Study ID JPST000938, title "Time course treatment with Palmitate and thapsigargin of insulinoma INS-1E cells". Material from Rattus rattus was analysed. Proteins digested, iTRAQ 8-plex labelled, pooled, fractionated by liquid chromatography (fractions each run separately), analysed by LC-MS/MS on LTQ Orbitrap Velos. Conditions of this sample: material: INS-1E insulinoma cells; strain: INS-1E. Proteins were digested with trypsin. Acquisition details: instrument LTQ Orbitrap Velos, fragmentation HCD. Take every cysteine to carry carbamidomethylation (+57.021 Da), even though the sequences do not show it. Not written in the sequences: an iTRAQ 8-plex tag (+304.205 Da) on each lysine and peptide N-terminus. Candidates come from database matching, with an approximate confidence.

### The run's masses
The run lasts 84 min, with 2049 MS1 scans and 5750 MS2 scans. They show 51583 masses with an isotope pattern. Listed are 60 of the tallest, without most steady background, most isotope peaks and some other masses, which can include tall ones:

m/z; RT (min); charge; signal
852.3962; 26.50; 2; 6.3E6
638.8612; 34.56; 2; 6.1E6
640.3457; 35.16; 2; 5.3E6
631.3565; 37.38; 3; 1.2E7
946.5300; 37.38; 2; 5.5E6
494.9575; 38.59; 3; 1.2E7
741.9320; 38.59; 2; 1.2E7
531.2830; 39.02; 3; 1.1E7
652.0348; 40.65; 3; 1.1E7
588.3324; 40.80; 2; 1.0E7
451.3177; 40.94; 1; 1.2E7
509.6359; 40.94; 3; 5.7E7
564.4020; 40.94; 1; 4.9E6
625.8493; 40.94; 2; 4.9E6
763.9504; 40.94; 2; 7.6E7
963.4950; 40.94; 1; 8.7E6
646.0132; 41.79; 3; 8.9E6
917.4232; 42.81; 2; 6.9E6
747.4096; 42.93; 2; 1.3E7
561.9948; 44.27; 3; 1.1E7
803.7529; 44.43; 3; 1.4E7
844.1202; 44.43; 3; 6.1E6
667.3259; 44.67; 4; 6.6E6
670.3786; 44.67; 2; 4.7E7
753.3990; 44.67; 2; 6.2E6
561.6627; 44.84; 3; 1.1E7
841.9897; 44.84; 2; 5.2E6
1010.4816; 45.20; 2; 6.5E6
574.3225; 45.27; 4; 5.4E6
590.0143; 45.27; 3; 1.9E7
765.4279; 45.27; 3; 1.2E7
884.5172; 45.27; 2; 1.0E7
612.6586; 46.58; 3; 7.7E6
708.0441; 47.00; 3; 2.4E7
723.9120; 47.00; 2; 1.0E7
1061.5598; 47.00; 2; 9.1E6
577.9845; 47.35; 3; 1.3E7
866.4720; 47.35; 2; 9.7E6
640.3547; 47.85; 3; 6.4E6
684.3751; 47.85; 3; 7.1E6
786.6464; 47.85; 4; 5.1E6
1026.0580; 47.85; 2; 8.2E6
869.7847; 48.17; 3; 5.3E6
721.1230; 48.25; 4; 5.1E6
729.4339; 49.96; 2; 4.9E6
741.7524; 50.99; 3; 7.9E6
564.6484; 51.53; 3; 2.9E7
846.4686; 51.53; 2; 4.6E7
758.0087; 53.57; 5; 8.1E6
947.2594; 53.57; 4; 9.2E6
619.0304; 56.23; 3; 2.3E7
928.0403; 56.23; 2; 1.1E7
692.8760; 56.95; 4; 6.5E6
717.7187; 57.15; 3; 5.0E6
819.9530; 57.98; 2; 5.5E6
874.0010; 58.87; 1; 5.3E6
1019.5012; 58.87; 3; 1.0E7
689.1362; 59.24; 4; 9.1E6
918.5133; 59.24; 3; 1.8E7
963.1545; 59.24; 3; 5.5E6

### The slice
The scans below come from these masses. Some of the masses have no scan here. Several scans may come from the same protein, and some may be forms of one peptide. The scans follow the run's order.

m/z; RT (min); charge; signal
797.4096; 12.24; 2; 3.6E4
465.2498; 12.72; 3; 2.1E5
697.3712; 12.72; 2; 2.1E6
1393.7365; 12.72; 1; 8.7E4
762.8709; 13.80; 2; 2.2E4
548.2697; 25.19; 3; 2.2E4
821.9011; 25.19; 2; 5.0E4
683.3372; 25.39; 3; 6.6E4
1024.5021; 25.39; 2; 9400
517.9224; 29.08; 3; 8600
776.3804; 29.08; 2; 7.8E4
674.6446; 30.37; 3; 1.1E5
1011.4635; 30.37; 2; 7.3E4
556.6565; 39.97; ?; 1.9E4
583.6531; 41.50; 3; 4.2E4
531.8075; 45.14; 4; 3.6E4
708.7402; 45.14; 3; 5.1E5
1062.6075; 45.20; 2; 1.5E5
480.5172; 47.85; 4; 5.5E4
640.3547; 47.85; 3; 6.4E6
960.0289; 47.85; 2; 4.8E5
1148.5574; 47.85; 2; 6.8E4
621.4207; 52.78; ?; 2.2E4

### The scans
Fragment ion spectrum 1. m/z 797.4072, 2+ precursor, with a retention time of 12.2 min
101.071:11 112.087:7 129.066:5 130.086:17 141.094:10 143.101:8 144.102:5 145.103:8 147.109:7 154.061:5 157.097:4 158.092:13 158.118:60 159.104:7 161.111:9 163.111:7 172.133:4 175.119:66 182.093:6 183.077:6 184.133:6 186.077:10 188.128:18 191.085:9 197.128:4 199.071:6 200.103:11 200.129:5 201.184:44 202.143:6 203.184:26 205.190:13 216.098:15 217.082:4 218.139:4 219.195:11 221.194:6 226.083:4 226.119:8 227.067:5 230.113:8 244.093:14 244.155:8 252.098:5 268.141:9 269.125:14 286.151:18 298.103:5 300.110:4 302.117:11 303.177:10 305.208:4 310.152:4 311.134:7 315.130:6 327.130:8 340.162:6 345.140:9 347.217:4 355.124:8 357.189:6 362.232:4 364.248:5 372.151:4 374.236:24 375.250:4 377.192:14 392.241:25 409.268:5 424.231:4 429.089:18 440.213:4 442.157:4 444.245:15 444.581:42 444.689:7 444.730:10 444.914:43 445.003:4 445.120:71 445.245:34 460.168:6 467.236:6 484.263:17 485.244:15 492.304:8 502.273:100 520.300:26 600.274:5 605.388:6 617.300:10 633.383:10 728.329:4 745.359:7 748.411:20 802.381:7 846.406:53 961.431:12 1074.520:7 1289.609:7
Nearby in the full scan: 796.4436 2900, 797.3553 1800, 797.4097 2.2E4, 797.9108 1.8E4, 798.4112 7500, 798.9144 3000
Candidates:
* SQLDTQDQAQR (99%)
From: Probable arginine--tRNA ligase, mitochondrial (Rars2, B0BNA3, Rattus norvegicus)
Ion assignments: 175.119 y1; 303.177 y2; 502.273 y4; 617.300 y5; 745.359 y6; 846.406 y7; 961.431 y8; 1074.520 y9; 392.241 b1; 520.300 b2; 633.383 b3; 748.411 b4; 158.092 y1-NH3; 286.151 y2-NH3; 357.189 y3-NH3; 484.263 y4-H2O; 485.244 y4-NH3; 600.274 y5-NH3; 728.329 y6-NH3; 364.248 a1; 492.304 a2; 605.388 a3; 315.130 int(DQA); 327.130 int(DTQ-H2O); 345.140 int(DTQ); 372.151 int(QDQ); 460.168 int(DTQD); 101.071 immonium Q; 112.087 immonium R-NH3; 305.208 cleaved tag

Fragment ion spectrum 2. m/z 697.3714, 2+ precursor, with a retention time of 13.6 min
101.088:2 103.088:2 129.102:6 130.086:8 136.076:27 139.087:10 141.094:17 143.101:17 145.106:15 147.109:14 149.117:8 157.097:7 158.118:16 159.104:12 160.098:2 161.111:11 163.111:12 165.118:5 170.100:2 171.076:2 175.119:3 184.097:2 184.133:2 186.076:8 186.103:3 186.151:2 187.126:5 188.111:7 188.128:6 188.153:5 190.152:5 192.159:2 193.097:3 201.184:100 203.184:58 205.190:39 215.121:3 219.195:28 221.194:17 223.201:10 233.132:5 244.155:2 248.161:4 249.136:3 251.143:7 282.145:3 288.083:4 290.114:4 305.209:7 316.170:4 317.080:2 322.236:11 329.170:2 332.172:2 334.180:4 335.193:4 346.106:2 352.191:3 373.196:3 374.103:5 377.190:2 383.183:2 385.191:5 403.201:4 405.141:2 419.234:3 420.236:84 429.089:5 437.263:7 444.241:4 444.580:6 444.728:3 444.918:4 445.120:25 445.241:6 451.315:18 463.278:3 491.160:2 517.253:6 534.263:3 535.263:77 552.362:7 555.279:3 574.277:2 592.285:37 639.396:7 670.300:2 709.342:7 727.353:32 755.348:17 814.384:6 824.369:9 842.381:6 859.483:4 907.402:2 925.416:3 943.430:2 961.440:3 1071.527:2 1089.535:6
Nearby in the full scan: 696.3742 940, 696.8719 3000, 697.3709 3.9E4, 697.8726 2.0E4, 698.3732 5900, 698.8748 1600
Candidates:
* DDGYSTK (99%)
From: RNA-binding motif protein, X chromosome (Rbmx, Q4V898, Rattus norvegicus) (or a close relative)
Ion assignments: 451.315 y1; 552.362 y2; 639.396 y3; 859.483 y5; 420.236 b1; 535.263 b2; 592.285 b3; 755.348 b4; 842.381 b5; 943.430 b6; 517.253 b2-H2O; 574.277 b3-H2O; 824.369 b5-H2O; 925.416 b6-H2O; 727.353 a4; 814.384 a5; 136.076 immonium Y; 305.209 cleaved tag

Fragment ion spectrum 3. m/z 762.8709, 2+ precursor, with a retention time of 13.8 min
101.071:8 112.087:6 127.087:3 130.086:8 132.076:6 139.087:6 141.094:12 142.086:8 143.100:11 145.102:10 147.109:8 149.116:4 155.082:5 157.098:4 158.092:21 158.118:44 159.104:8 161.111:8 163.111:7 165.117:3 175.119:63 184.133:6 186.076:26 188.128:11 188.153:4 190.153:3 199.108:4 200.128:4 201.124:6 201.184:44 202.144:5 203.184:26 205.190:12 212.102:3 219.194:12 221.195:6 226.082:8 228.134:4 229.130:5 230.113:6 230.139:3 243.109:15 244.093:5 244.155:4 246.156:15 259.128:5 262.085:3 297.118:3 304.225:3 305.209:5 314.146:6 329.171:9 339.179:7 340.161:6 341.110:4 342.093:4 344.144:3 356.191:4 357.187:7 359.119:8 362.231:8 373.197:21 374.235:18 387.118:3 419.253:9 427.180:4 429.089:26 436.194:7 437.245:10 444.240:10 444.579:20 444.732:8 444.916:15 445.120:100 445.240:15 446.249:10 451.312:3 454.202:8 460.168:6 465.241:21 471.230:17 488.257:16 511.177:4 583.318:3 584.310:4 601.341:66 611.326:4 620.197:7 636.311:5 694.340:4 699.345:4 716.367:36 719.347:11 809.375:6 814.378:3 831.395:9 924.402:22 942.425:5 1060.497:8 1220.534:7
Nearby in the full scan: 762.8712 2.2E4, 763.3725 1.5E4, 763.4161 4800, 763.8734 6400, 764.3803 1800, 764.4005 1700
Candidates:
* CTQDDINQAR (99%)
From: Epidermal growth factor receptor substrate 15-like 1 (Eps15l1, A0A8I6A726, Rattus norvegicus)
Ion assignments: 175.119 y1; 246.156 y2; 488.257 y4; 601.341 y5; 716.367 y6; 831.395 y7; 1060.497 y9; 465.241 b1; 809.375 b4; 924.402 b5; 158.092 y1-NH3; 229.130 y2-NH3; 357.187 y3-NH3; 471.230 y4-NH3; 584.310 y5-NH3; 699.345 y6-NH3; 942.425 y8-NH3; 437.245 a1; 314.146 int(NQA); 344.144 int(DDI); 356.191 int(INQ); 359.119 int(QDD); 460.168 int(TQDD); 101.071 immonium Q; 112.087 immonium R-NH3; 305.209 cleaved tag

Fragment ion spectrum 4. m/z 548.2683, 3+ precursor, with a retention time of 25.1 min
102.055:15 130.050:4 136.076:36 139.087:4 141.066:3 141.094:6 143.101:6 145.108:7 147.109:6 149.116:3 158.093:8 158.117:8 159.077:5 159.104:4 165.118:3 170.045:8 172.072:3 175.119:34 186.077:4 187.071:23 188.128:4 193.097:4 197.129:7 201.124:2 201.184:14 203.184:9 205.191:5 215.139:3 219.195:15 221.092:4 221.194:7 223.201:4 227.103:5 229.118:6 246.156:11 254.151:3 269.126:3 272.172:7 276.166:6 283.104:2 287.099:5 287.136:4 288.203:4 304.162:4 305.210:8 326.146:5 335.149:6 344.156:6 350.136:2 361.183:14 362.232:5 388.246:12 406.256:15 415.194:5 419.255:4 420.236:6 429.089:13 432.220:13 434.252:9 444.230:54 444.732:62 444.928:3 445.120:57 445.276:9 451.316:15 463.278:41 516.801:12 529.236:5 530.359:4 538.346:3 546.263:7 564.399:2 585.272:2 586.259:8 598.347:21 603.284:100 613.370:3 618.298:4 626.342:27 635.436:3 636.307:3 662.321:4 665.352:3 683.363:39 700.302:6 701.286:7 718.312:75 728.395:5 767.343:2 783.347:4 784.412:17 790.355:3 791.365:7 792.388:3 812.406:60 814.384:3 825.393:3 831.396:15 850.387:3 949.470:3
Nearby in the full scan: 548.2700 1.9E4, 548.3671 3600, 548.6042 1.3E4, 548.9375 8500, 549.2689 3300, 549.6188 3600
Candidates:
* TGYGEIN(+0.98)GNAGER (99%)
From: Nuclear FMR1 interacting protein 2 (Nufip2, A0ABK0LC18, Rattus norvegicus)
Ion assignments: 175.119 y1; 304.162 y2; 361.183 y3; 432.220 y4; 546.263 y5; 603.284 y6; 718.312 y7; 831.396 y8; 406.256 b1; 463.278 b2; 626.342 b3; 683.363 b4; 812.406 b5; 158.093 y1-NH3; 287.136 y2-NH3; 344.156 y3-NH3; 415.194 y4-NH3; 529.236 y5-NH3; 585.272 y6-H2O; 586.259 y6-NH3; 700.302 y7-H2O; 701.286 y7-NH3; 445.276 b2-H2O; 665.352 b4-H2O; 598.347 a3; 784.412 a5; 159.077 int(GE-CO); 172.072 int(GN); 187.071 int(GE); 193.097 int(GY-CO); 201.124 int(IN(+0.98)-CO); 221.092 int(GY); 229.118 int(IN(+0.98)); 287.099 int(N(+0.98)GN); 350.136 int(YGE); 102.055 immonium E; 136.076 immonium Y; 305.210 cleaved tag

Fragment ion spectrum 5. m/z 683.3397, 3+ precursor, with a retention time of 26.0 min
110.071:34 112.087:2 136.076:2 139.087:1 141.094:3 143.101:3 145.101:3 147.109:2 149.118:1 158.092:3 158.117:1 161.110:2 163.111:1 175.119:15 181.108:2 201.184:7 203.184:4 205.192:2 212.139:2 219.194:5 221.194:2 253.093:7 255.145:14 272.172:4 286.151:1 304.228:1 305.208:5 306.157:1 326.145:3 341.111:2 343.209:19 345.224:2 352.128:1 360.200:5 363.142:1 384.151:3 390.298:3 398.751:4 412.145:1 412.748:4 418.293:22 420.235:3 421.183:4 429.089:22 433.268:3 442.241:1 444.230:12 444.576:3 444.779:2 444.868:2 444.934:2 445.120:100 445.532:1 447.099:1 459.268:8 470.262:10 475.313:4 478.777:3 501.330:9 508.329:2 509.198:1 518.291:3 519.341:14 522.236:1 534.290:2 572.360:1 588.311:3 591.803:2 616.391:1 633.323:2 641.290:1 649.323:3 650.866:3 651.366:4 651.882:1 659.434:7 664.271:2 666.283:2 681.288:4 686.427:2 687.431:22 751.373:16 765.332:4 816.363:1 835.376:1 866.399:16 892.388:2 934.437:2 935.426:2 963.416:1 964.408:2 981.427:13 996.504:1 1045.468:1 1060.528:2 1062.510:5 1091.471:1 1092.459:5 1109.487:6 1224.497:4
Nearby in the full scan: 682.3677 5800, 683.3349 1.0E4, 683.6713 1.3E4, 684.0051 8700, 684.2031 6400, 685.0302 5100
Candidates:
* ITPAHDQN(+0.98)DYEVGQR (99%)
From: Valine--tRNA ligase (Vars1, Q04462, Rattus norvegicus)
Ion assignments: 175.119 y1; 360.200 y3; 459.268 y4; 588.311 y5; 751.373 y6; 866.399 y7; 981.427 y8; 1109.487 y9; 1224.497 y10; 681.288 y11 2+; 765.332 y13 2+; 418.293 b1; 519.341 b2; 616.391 b3; 687.431 b4; 412.748 b5 2+; 470.262 b6 2+; 534.290 b7 2+; 591.803 b8 2+; 649.323 b9 2+; 158.092 y1-NH3; 286.151 y2-NH3; 442.241 y4-NH3; 963.416 y8-H2O; 964.408 y8-NH3; 1091.471 y9-H2O; 1092.459 y9-NH3; 501.330 b2-H2O; 390.298 a1; 659.434 a4; 253.093 int(HD); 306.157 int(PAH); 421.183 int(PAHD); 664.271 int(PAHDQN(+0.98)); 110.071 immonium H; 112.087 immonium R-NH3; 136.076 immonium Y; 305.208 cleaved tag

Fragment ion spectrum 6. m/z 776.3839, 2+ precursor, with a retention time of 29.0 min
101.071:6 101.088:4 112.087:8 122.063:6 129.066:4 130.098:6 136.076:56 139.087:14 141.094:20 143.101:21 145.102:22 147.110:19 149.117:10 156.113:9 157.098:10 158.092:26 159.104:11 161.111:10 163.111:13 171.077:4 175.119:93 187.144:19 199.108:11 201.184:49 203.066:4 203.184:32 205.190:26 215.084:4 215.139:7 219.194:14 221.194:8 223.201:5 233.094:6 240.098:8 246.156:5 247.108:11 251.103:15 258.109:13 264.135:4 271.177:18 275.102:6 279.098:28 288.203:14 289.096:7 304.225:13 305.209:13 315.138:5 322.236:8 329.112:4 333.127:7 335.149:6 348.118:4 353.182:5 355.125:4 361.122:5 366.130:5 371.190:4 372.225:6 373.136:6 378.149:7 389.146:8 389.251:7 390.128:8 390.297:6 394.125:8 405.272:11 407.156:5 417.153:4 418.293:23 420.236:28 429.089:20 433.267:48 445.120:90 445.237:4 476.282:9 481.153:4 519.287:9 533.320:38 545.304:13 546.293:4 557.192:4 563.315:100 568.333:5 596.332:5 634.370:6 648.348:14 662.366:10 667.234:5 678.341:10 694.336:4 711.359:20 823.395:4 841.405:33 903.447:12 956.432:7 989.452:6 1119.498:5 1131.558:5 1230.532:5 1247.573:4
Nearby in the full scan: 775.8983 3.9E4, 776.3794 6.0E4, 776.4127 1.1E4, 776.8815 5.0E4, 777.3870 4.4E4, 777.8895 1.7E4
Candidates:
* QYDYDSSTIR (99%)
From: Protein Niban 1 (Niban1, Q9ESN0, Rattus norvegicus)
Ion assignments: 175.119 y1; 288.203 y2; 389.251 y3; 476.282 y4; 563.315 y5; 678.341 y6; 841.405 y7; 956.432 y8; 1119.498 y9; 433.267 b1; 596.332 b2; 711.359 b3; 989.452 b5; 158.092 y1-NH3; 271.177 y2-NH3; 372.225 y3-NH3; 545.304 y5-H2O; 546.293 y5-NH3; 823.395 y7-H2O; 694.336 b3-NH3; 405.272 a1; 348.118 int(YDS-H2O); 366.130 int(YDS); 394.125 int(DYD); 481.153 int(DYDS); 557.192 int(YDYD); 101.071 immonium Q; 112.087 immonium R-NH3; 136.076 immonium Y; 305.209 cleaved tag

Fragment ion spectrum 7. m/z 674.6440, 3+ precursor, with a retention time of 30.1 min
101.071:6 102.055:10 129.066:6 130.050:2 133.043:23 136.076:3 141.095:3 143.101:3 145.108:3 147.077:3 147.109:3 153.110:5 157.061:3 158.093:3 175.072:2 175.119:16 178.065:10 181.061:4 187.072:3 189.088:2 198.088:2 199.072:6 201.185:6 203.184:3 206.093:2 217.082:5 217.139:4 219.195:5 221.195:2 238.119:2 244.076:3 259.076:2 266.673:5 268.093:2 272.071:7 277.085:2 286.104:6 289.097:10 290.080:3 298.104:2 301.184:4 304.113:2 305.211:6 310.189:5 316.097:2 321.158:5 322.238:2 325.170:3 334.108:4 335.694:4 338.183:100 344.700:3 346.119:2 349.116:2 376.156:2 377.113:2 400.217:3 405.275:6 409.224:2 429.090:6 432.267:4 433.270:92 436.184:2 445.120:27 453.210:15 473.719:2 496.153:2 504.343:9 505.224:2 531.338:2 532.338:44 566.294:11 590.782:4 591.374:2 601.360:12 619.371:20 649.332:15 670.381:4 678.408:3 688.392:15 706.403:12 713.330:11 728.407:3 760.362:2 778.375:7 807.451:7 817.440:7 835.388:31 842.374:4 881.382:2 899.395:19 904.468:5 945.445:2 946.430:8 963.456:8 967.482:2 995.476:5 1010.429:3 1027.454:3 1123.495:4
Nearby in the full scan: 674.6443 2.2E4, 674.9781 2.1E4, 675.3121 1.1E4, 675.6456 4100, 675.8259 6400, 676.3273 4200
Candidates:
* QVSSECQGEM(+15.99)LDYR (99%)
From: Golgi apparatus protein 1 (Glg1, Q62638, Rattus norvegicus)
Ion assignments: 175.119 y1; 338.183 y2; 453.210 y3; 566.294 y4; 713.330 y5; 842.374 y6; 899.395 y7; 1027.454 y8; 433.270 b1; 532.338 b2; 619.371 b3; 706.403 b4; 995.476 b6; 158.093 y1-NH3; 321.158 y2-NH3; 436.184 y3-NH3; 649.332 y5-CH4SO; 778.375 y6-CH4SO; 835.388 y7-CH4SO; 881.382 y7-H2O; 963.456 y8-CH4SO; 1010.429 y8-NH3; 505.224 y8-H2O 2+; 1123.495 y9-CH4SO; 601.360 b3-H2O; 688.392 b4-H2O; 817.440 b5-H2O; 405.275 a1; 504.343 a2; 591.374 a3; 678.408 a4; 967.482 a6; 147.077 int(SS-CO); 157.061 int(SS-H2O); 175.072 int(SS); 187.072 int(GE); 189.088 int(SE-CO); 199.072 int(SE-H2O); 217.082 int(SE); 259.076 int(EM(+15.99)-H2O); 272.071 int(EC-H2O); 277.085 int(EM(+15.99)); 286.104 int(SSE-H2O); 289.097 int(CQ); 290.080 int(EC); 304.113 int(SSE); 316.097 int(GEM(+15.99)-H2O); 334.108 int(GEM(+15.99)); 346.119 int(CQG); 376.156 int(M(+15.99)LD); 377.113 int(SEC); 101.071 immonium Q; 102.055 immonium E; 133.043 immonium C(cam); 136.076 immonium Y; 305.211 cleaved tag

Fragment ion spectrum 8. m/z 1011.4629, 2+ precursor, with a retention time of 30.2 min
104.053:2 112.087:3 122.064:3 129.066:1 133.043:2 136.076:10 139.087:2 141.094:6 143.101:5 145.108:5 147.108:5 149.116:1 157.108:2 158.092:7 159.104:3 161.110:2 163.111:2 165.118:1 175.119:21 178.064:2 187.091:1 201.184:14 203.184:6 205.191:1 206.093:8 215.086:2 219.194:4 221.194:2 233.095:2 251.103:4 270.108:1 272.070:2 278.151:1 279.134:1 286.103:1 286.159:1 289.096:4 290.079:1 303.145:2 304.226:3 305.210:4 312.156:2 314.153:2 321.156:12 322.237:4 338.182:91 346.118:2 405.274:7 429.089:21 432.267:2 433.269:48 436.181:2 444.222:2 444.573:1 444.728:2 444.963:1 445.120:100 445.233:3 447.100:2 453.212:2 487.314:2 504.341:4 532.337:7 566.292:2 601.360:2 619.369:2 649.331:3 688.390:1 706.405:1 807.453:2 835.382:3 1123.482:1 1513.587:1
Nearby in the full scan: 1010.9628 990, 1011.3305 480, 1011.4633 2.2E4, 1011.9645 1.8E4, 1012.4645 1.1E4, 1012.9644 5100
Same neutral mass as scan 7, at another charge and at about the same time. The peaks in common include scan 7's b1, b2, b3, b4, y1, y2, y3 and y4.
Candidates:
* QVSSECQGEM(+15.99)LDYR (99%)
From: Golgi apparatus protein 1 (Glg1, Q62638, Rattus norvegicus)
Ion assignments: 175.119 y1; 338.182 y2; 453.212 y3; 566.292 y4; 433.269 b1; 532.337 b2; 619.369 b3; 706.405 b4; 157.108 y1-H2O; 158.092 y1-NH3; 321.156 y2-NH3; 436.181 y3-NH3; 649.331 y5-CH4SO; 835.382 y7-CH4SO; 1123.482 y9-CH4SO; 601.360 b3-H2O; 688.390 b4-H2O; 405.274 a1; 504.341 a2; 272.070 int(EC-H2O); 289.096 int(CQ); 290.079 int(EC); 346.118 int(CQG); 104.053 immonium M; 112.087 immonium R-NH3; 133.043 immonium C(cam); 136.076 immonium Y; 305.210 cleaved tag

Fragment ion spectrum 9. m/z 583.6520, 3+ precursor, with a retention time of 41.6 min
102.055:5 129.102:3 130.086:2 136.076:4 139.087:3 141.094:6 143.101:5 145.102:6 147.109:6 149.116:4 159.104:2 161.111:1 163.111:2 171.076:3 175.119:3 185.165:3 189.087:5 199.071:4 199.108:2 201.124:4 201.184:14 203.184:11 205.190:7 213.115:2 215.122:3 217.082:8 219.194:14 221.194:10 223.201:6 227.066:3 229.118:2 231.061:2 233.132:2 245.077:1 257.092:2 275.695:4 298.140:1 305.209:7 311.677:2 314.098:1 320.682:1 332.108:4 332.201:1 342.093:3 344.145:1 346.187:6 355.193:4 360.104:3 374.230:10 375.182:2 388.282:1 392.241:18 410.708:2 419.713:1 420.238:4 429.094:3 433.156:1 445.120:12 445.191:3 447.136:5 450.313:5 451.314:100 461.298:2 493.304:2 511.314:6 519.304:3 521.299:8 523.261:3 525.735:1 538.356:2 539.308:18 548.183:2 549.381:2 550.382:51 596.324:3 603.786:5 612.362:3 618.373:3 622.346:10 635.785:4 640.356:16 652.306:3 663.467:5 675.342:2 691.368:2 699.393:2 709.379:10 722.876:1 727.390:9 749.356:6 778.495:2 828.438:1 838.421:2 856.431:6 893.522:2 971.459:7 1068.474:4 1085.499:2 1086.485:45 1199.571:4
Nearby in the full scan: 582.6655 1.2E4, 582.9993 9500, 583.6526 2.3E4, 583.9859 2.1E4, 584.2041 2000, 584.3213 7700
Candidates:
* SFTSEDDLVK (99%)
From: AP-3 complex subunit beta (Ap3b1, A0ABK0LIE5, Rattus norvegicus)
Ion assignments: 451.314 y1; 550.382 y2; 275.695 y2 2+; 663.467 y3; 778.495 y4; 893.522 y5; 392.241 b1; 539.308 b2; 640.356 b3; 727.390 b4; 856.431 b5; 971.459 b6; 1086.485 b7; 1199.571 b8; 521.299 b2-H2O; 622.346 b3-H2O; 709.379 b4-H2O; 838.421 b5-H2O; 1068.474 b7-H2O; 511.314 a2; 612.362 a3; 699.393 a4; 828.438 a5; 171.076 int(TS-H2O); 189.087 int(TS); 199.071 int(SE-H2O); 201.124 int(DL-CO); 217.082 int(SE); 227.066 int(ED-H2O); 229.118 int(DL); 231.061 int(DD); 245.077 int(ED); 314.098 int(SED-H2O); 332.108 int(SED); 342.093 int(EDD-H2O); 344.145 int(DDL); 360.104 int(EDD); 433.156 int(TSED); 447.136 int(SEDD); 102.055 immonium E; 305.209 cleaved tag

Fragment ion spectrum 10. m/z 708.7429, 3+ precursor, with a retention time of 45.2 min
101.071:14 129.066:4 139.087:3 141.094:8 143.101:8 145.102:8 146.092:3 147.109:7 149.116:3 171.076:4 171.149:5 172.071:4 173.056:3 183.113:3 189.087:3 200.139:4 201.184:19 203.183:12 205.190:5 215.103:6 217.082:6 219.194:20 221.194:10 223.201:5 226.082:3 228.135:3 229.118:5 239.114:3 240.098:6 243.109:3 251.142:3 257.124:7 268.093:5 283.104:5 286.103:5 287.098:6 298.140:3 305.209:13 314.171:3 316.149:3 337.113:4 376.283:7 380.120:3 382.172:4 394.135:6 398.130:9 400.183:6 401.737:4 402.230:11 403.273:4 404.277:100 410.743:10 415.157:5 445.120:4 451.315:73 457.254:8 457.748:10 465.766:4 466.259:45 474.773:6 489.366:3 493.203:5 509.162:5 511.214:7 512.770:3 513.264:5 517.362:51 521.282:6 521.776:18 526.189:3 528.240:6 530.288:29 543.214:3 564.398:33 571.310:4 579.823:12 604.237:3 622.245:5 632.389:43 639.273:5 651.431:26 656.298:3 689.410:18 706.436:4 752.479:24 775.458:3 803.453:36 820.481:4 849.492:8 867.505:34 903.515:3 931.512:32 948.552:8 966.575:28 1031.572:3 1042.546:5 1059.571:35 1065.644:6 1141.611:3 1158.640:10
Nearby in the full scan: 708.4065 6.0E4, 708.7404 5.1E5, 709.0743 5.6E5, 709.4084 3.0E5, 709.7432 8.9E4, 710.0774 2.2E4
Candidates:
* VLN(+0.98)GNQQVVDTSLK (99%)
From: Nuclear FMR1 interacting protein 2 (Nufip2, A0ABK0LC18, Rattus norvegicus)
Ion assignments: 451.315 y1; 564.398 y2; 651.431 y3; 752.479 y4; 867.505 y5; 966.575 y6; 1065.644 y7; 404.277 b1; 517.362 b2; 632.389 b3; 689.410 b4; 803.453 b5; 931.512 b6; 1059.571 b7; 1158.640 b8; 849.492 y5-H2O; 948.552 y6-H2O; 1042.546 b7-NH3; 1141.611 b8-NH3; 376.283 a1; 489.366 a2; 775.458 a5; 903.515 a6; 1031.572 a7; 171.076 int(TS-H2O); 172.071 int(GN); 173.056 int(N(+0.98)G); 189.087 int(TS); 200.139 int(QV-CO); 215.103 int(VD); 217.082 int(DT); 228.135 int(QV); 229.118 int(LN(+0.98)); 243.109 int(NQ); 257.124 int(QQ); 287.098 int(N(+0.98)GN); 298.140 int(VDT-H2O); 314.171 int(VVD); 316.149 int(VDT); 400.183 int(LN(+0.98)GN); 415.157 int(N(+0.98)GNQ); 101.071 immonium Q; 305.209 cleaved tag

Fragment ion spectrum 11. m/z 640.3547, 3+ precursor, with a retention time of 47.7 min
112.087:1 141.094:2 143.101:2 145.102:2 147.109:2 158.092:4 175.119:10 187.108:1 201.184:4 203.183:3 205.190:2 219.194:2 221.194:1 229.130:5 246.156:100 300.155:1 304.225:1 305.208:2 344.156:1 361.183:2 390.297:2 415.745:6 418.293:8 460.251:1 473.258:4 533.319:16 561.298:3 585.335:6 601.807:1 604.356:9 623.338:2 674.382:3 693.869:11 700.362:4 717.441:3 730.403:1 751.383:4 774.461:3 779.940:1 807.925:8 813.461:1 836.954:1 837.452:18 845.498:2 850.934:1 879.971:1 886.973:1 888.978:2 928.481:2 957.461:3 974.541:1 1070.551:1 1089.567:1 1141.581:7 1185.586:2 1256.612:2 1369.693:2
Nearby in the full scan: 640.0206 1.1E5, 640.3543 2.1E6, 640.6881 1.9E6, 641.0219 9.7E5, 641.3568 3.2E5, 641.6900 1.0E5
Candidates:
* LDALGAEDRLTVDAR (99%)
From: ADP-sugar pyrophosphatase (Nudt5, Q6AY63, Rattus norvegicus)
Ion assignments: 175.119 y1; 246.156 y2; 361.183 y3; 460.251 y4; 561.298 y5; 674.382 y6; 415.745 y7 2+; 473.258 y8 2+; 601.807 y11 2+; 693.869 y13 2+; 751.383 y14 2+; 418.293 b1; 533.319 b2; 604.356 b3; 717.441 b4; 774.461 b5; 845.498 b6; 974.541 b7; 1089.567 b8; 623.338 b9 2+; 730.403 b11 2+; 779.940 b12 2+; 837.452 b13 2+; 158.092 y1-NH3; 229.130 y2-NH3; 344.156 y3-NH3; 813.461 y7-NH3; 928.481 y8-NH3; 1185.586 y11-NH3; 1369.693 y13-NH3; 390.297 a1; 300.155 int(DAL); 112.087 immonium R-NH3; 305.208 cleaved tag

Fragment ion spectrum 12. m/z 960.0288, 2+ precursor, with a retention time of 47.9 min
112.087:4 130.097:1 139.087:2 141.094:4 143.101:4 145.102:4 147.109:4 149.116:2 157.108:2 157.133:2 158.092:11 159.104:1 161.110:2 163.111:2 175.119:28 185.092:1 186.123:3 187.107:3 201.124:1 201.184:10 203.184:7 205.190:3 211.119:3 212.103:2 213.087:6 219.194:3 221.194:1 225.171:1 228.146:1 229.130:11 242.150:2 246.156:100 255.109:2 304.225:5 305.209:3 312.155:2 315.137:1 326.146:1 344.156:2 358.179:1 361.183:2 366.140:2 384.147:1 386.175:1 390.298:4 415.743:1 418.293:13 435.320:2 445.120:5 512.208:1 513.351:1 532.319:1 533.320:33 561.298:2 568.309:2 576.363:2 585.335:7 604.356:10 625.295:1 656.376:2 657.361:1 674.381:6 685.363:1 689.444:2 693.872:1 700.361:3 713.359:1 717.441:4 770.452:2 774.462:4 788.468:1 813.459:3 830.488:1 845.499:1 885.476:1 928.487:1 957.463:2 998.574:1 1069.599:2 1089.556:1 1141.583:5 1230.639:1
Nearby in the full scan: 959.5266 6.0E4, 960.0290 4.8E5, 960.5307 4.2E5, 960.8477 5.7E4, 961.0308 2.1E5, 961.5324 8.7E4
Same neutral mass as scan 11, in a different charge state and at about the same time. Shared peaks include that scan's b8, y1, y2, y3, y5, y6, y7 2+ and y13 2+.
Candidates:
* LDALGAEDRLTVDAR (99%)
From: ADP-sugar pyrophosphatase (Nudt5, Q6AY63, Rattus norvegicus)
Ion assignments: 175.119 y1; 246.156 y2; 361.183 y3; 561.298 y5; 674.381 y6; 830.488 y7; 415.743 y7 2+; 693.872 y13 2+; 418.293 b1; 533.320 b2; 604.356 b3; 717.441 b4; 774.462 b5; 845.499 b6; 1089.556 b8; 157.108 y1-H2O; 158.092 y1-NH3; 228.146 y2-H2O; 229.130 y2-NH3; 344.156 y3-NH3; 656.376 y6-H2O; 657.361 y6-NH3; 813.459 y7-NH3; 928.487 y8-NH3; 685.363 y13-NH3 2+; 390.298 a1; 576.363 a3; 689.444 a4; 201.124 int(TV); 242.150 int(ALG); 112.087 immonium R-NH3; 305.209 cleaved tag

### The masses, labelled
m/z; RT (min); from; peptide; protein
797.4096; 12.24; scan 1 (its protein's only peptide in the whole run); SQLDTQDQAQR; Rars2 (rests on one peptide)
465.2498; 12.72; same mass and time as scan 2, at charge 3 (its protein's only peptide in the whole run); DDGYSTK; Rbmx (or a close relative) (rests on one peptide)
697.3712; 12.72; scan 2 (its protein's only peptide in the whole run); DDGYSTK; Rbmx (or a close relative) (rests on one peptide)
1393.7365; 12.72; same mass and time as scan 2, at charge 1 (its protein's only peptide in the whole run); DDGYSTK; Rbmx (or a close relative) (rests on one peptide)
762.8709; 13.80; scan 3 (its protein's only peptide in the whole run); CTQDDINQAR; Eps15l1 (rests on one peptide)
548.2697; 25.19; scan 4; TGYGEIN(+0.98)GNAGER; Nufip2
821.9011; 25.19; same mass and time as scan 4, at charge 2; TGYGEIN(+0.98)GNAGER; Nufip2
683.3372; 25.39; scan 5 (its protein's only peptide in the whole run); ITPAHDQN(+0.98)DYEVGQR; Vars1 (rests on one peptide)
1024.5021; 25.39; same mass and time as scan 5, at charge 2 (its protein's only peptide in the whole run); ITPAHDQN(+0.98)DYEVGQR; Vars1 (rests on one peptide)
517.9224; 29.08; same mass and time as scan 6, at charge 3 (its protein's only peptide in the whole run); QYDYDSSTIR; Niban1 (rests on one peptide)
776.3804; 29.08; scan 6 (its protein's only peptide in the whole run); QYDYDSSTIR; Niban1 (rests on one peptide)
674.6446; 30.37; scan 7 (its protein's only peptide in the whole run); QVSSECQGEM(+15.99)LDYR; Glg1 (rests on one peptide)
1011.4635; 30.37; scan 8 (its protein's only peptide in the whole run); QVSSECQGEM(+15.99)LDYR; Glg1 (rests on one peptide)
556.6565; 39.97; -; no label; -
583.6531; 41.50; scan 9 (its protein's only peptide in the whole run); SFTSEDDLVK; Ap3b1 (rests on one peptide)
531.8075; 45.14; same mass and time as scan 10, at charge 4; VLN(+0.98)GNQQVVDTSLK; Nufip2
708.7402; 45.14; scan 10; VLN(+0.98)GNQQVVDTSLK; Nufip2
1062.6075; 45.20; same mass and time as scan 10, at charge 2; VLN(+0.98)GNQQVVDTSLK; Nufip2
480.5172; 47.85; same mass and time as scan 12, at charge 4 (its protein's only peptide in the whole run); LDALGAEDRLTVDAR; Nudt5 (rests on one peptide)
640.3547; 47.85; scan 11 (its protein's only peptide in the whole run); LDALGAEDRLTVDAR; Nudt5 (rests on one peptide)
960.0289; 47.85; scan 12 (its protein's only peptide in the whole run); LDALGAEDRLTVDAR; Nudt5 (rests on one peptide)
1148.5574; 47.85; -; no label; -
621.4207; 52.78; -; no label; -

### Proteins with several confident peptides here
- Scans 4 and 10: 2 peptides of Nuclear FMR1 interacting protein 2 (Nufip2, A0ABK0LC18, Rattus norvegicus). These scans cover residues 92-104 and 123-136 of its 691 residues.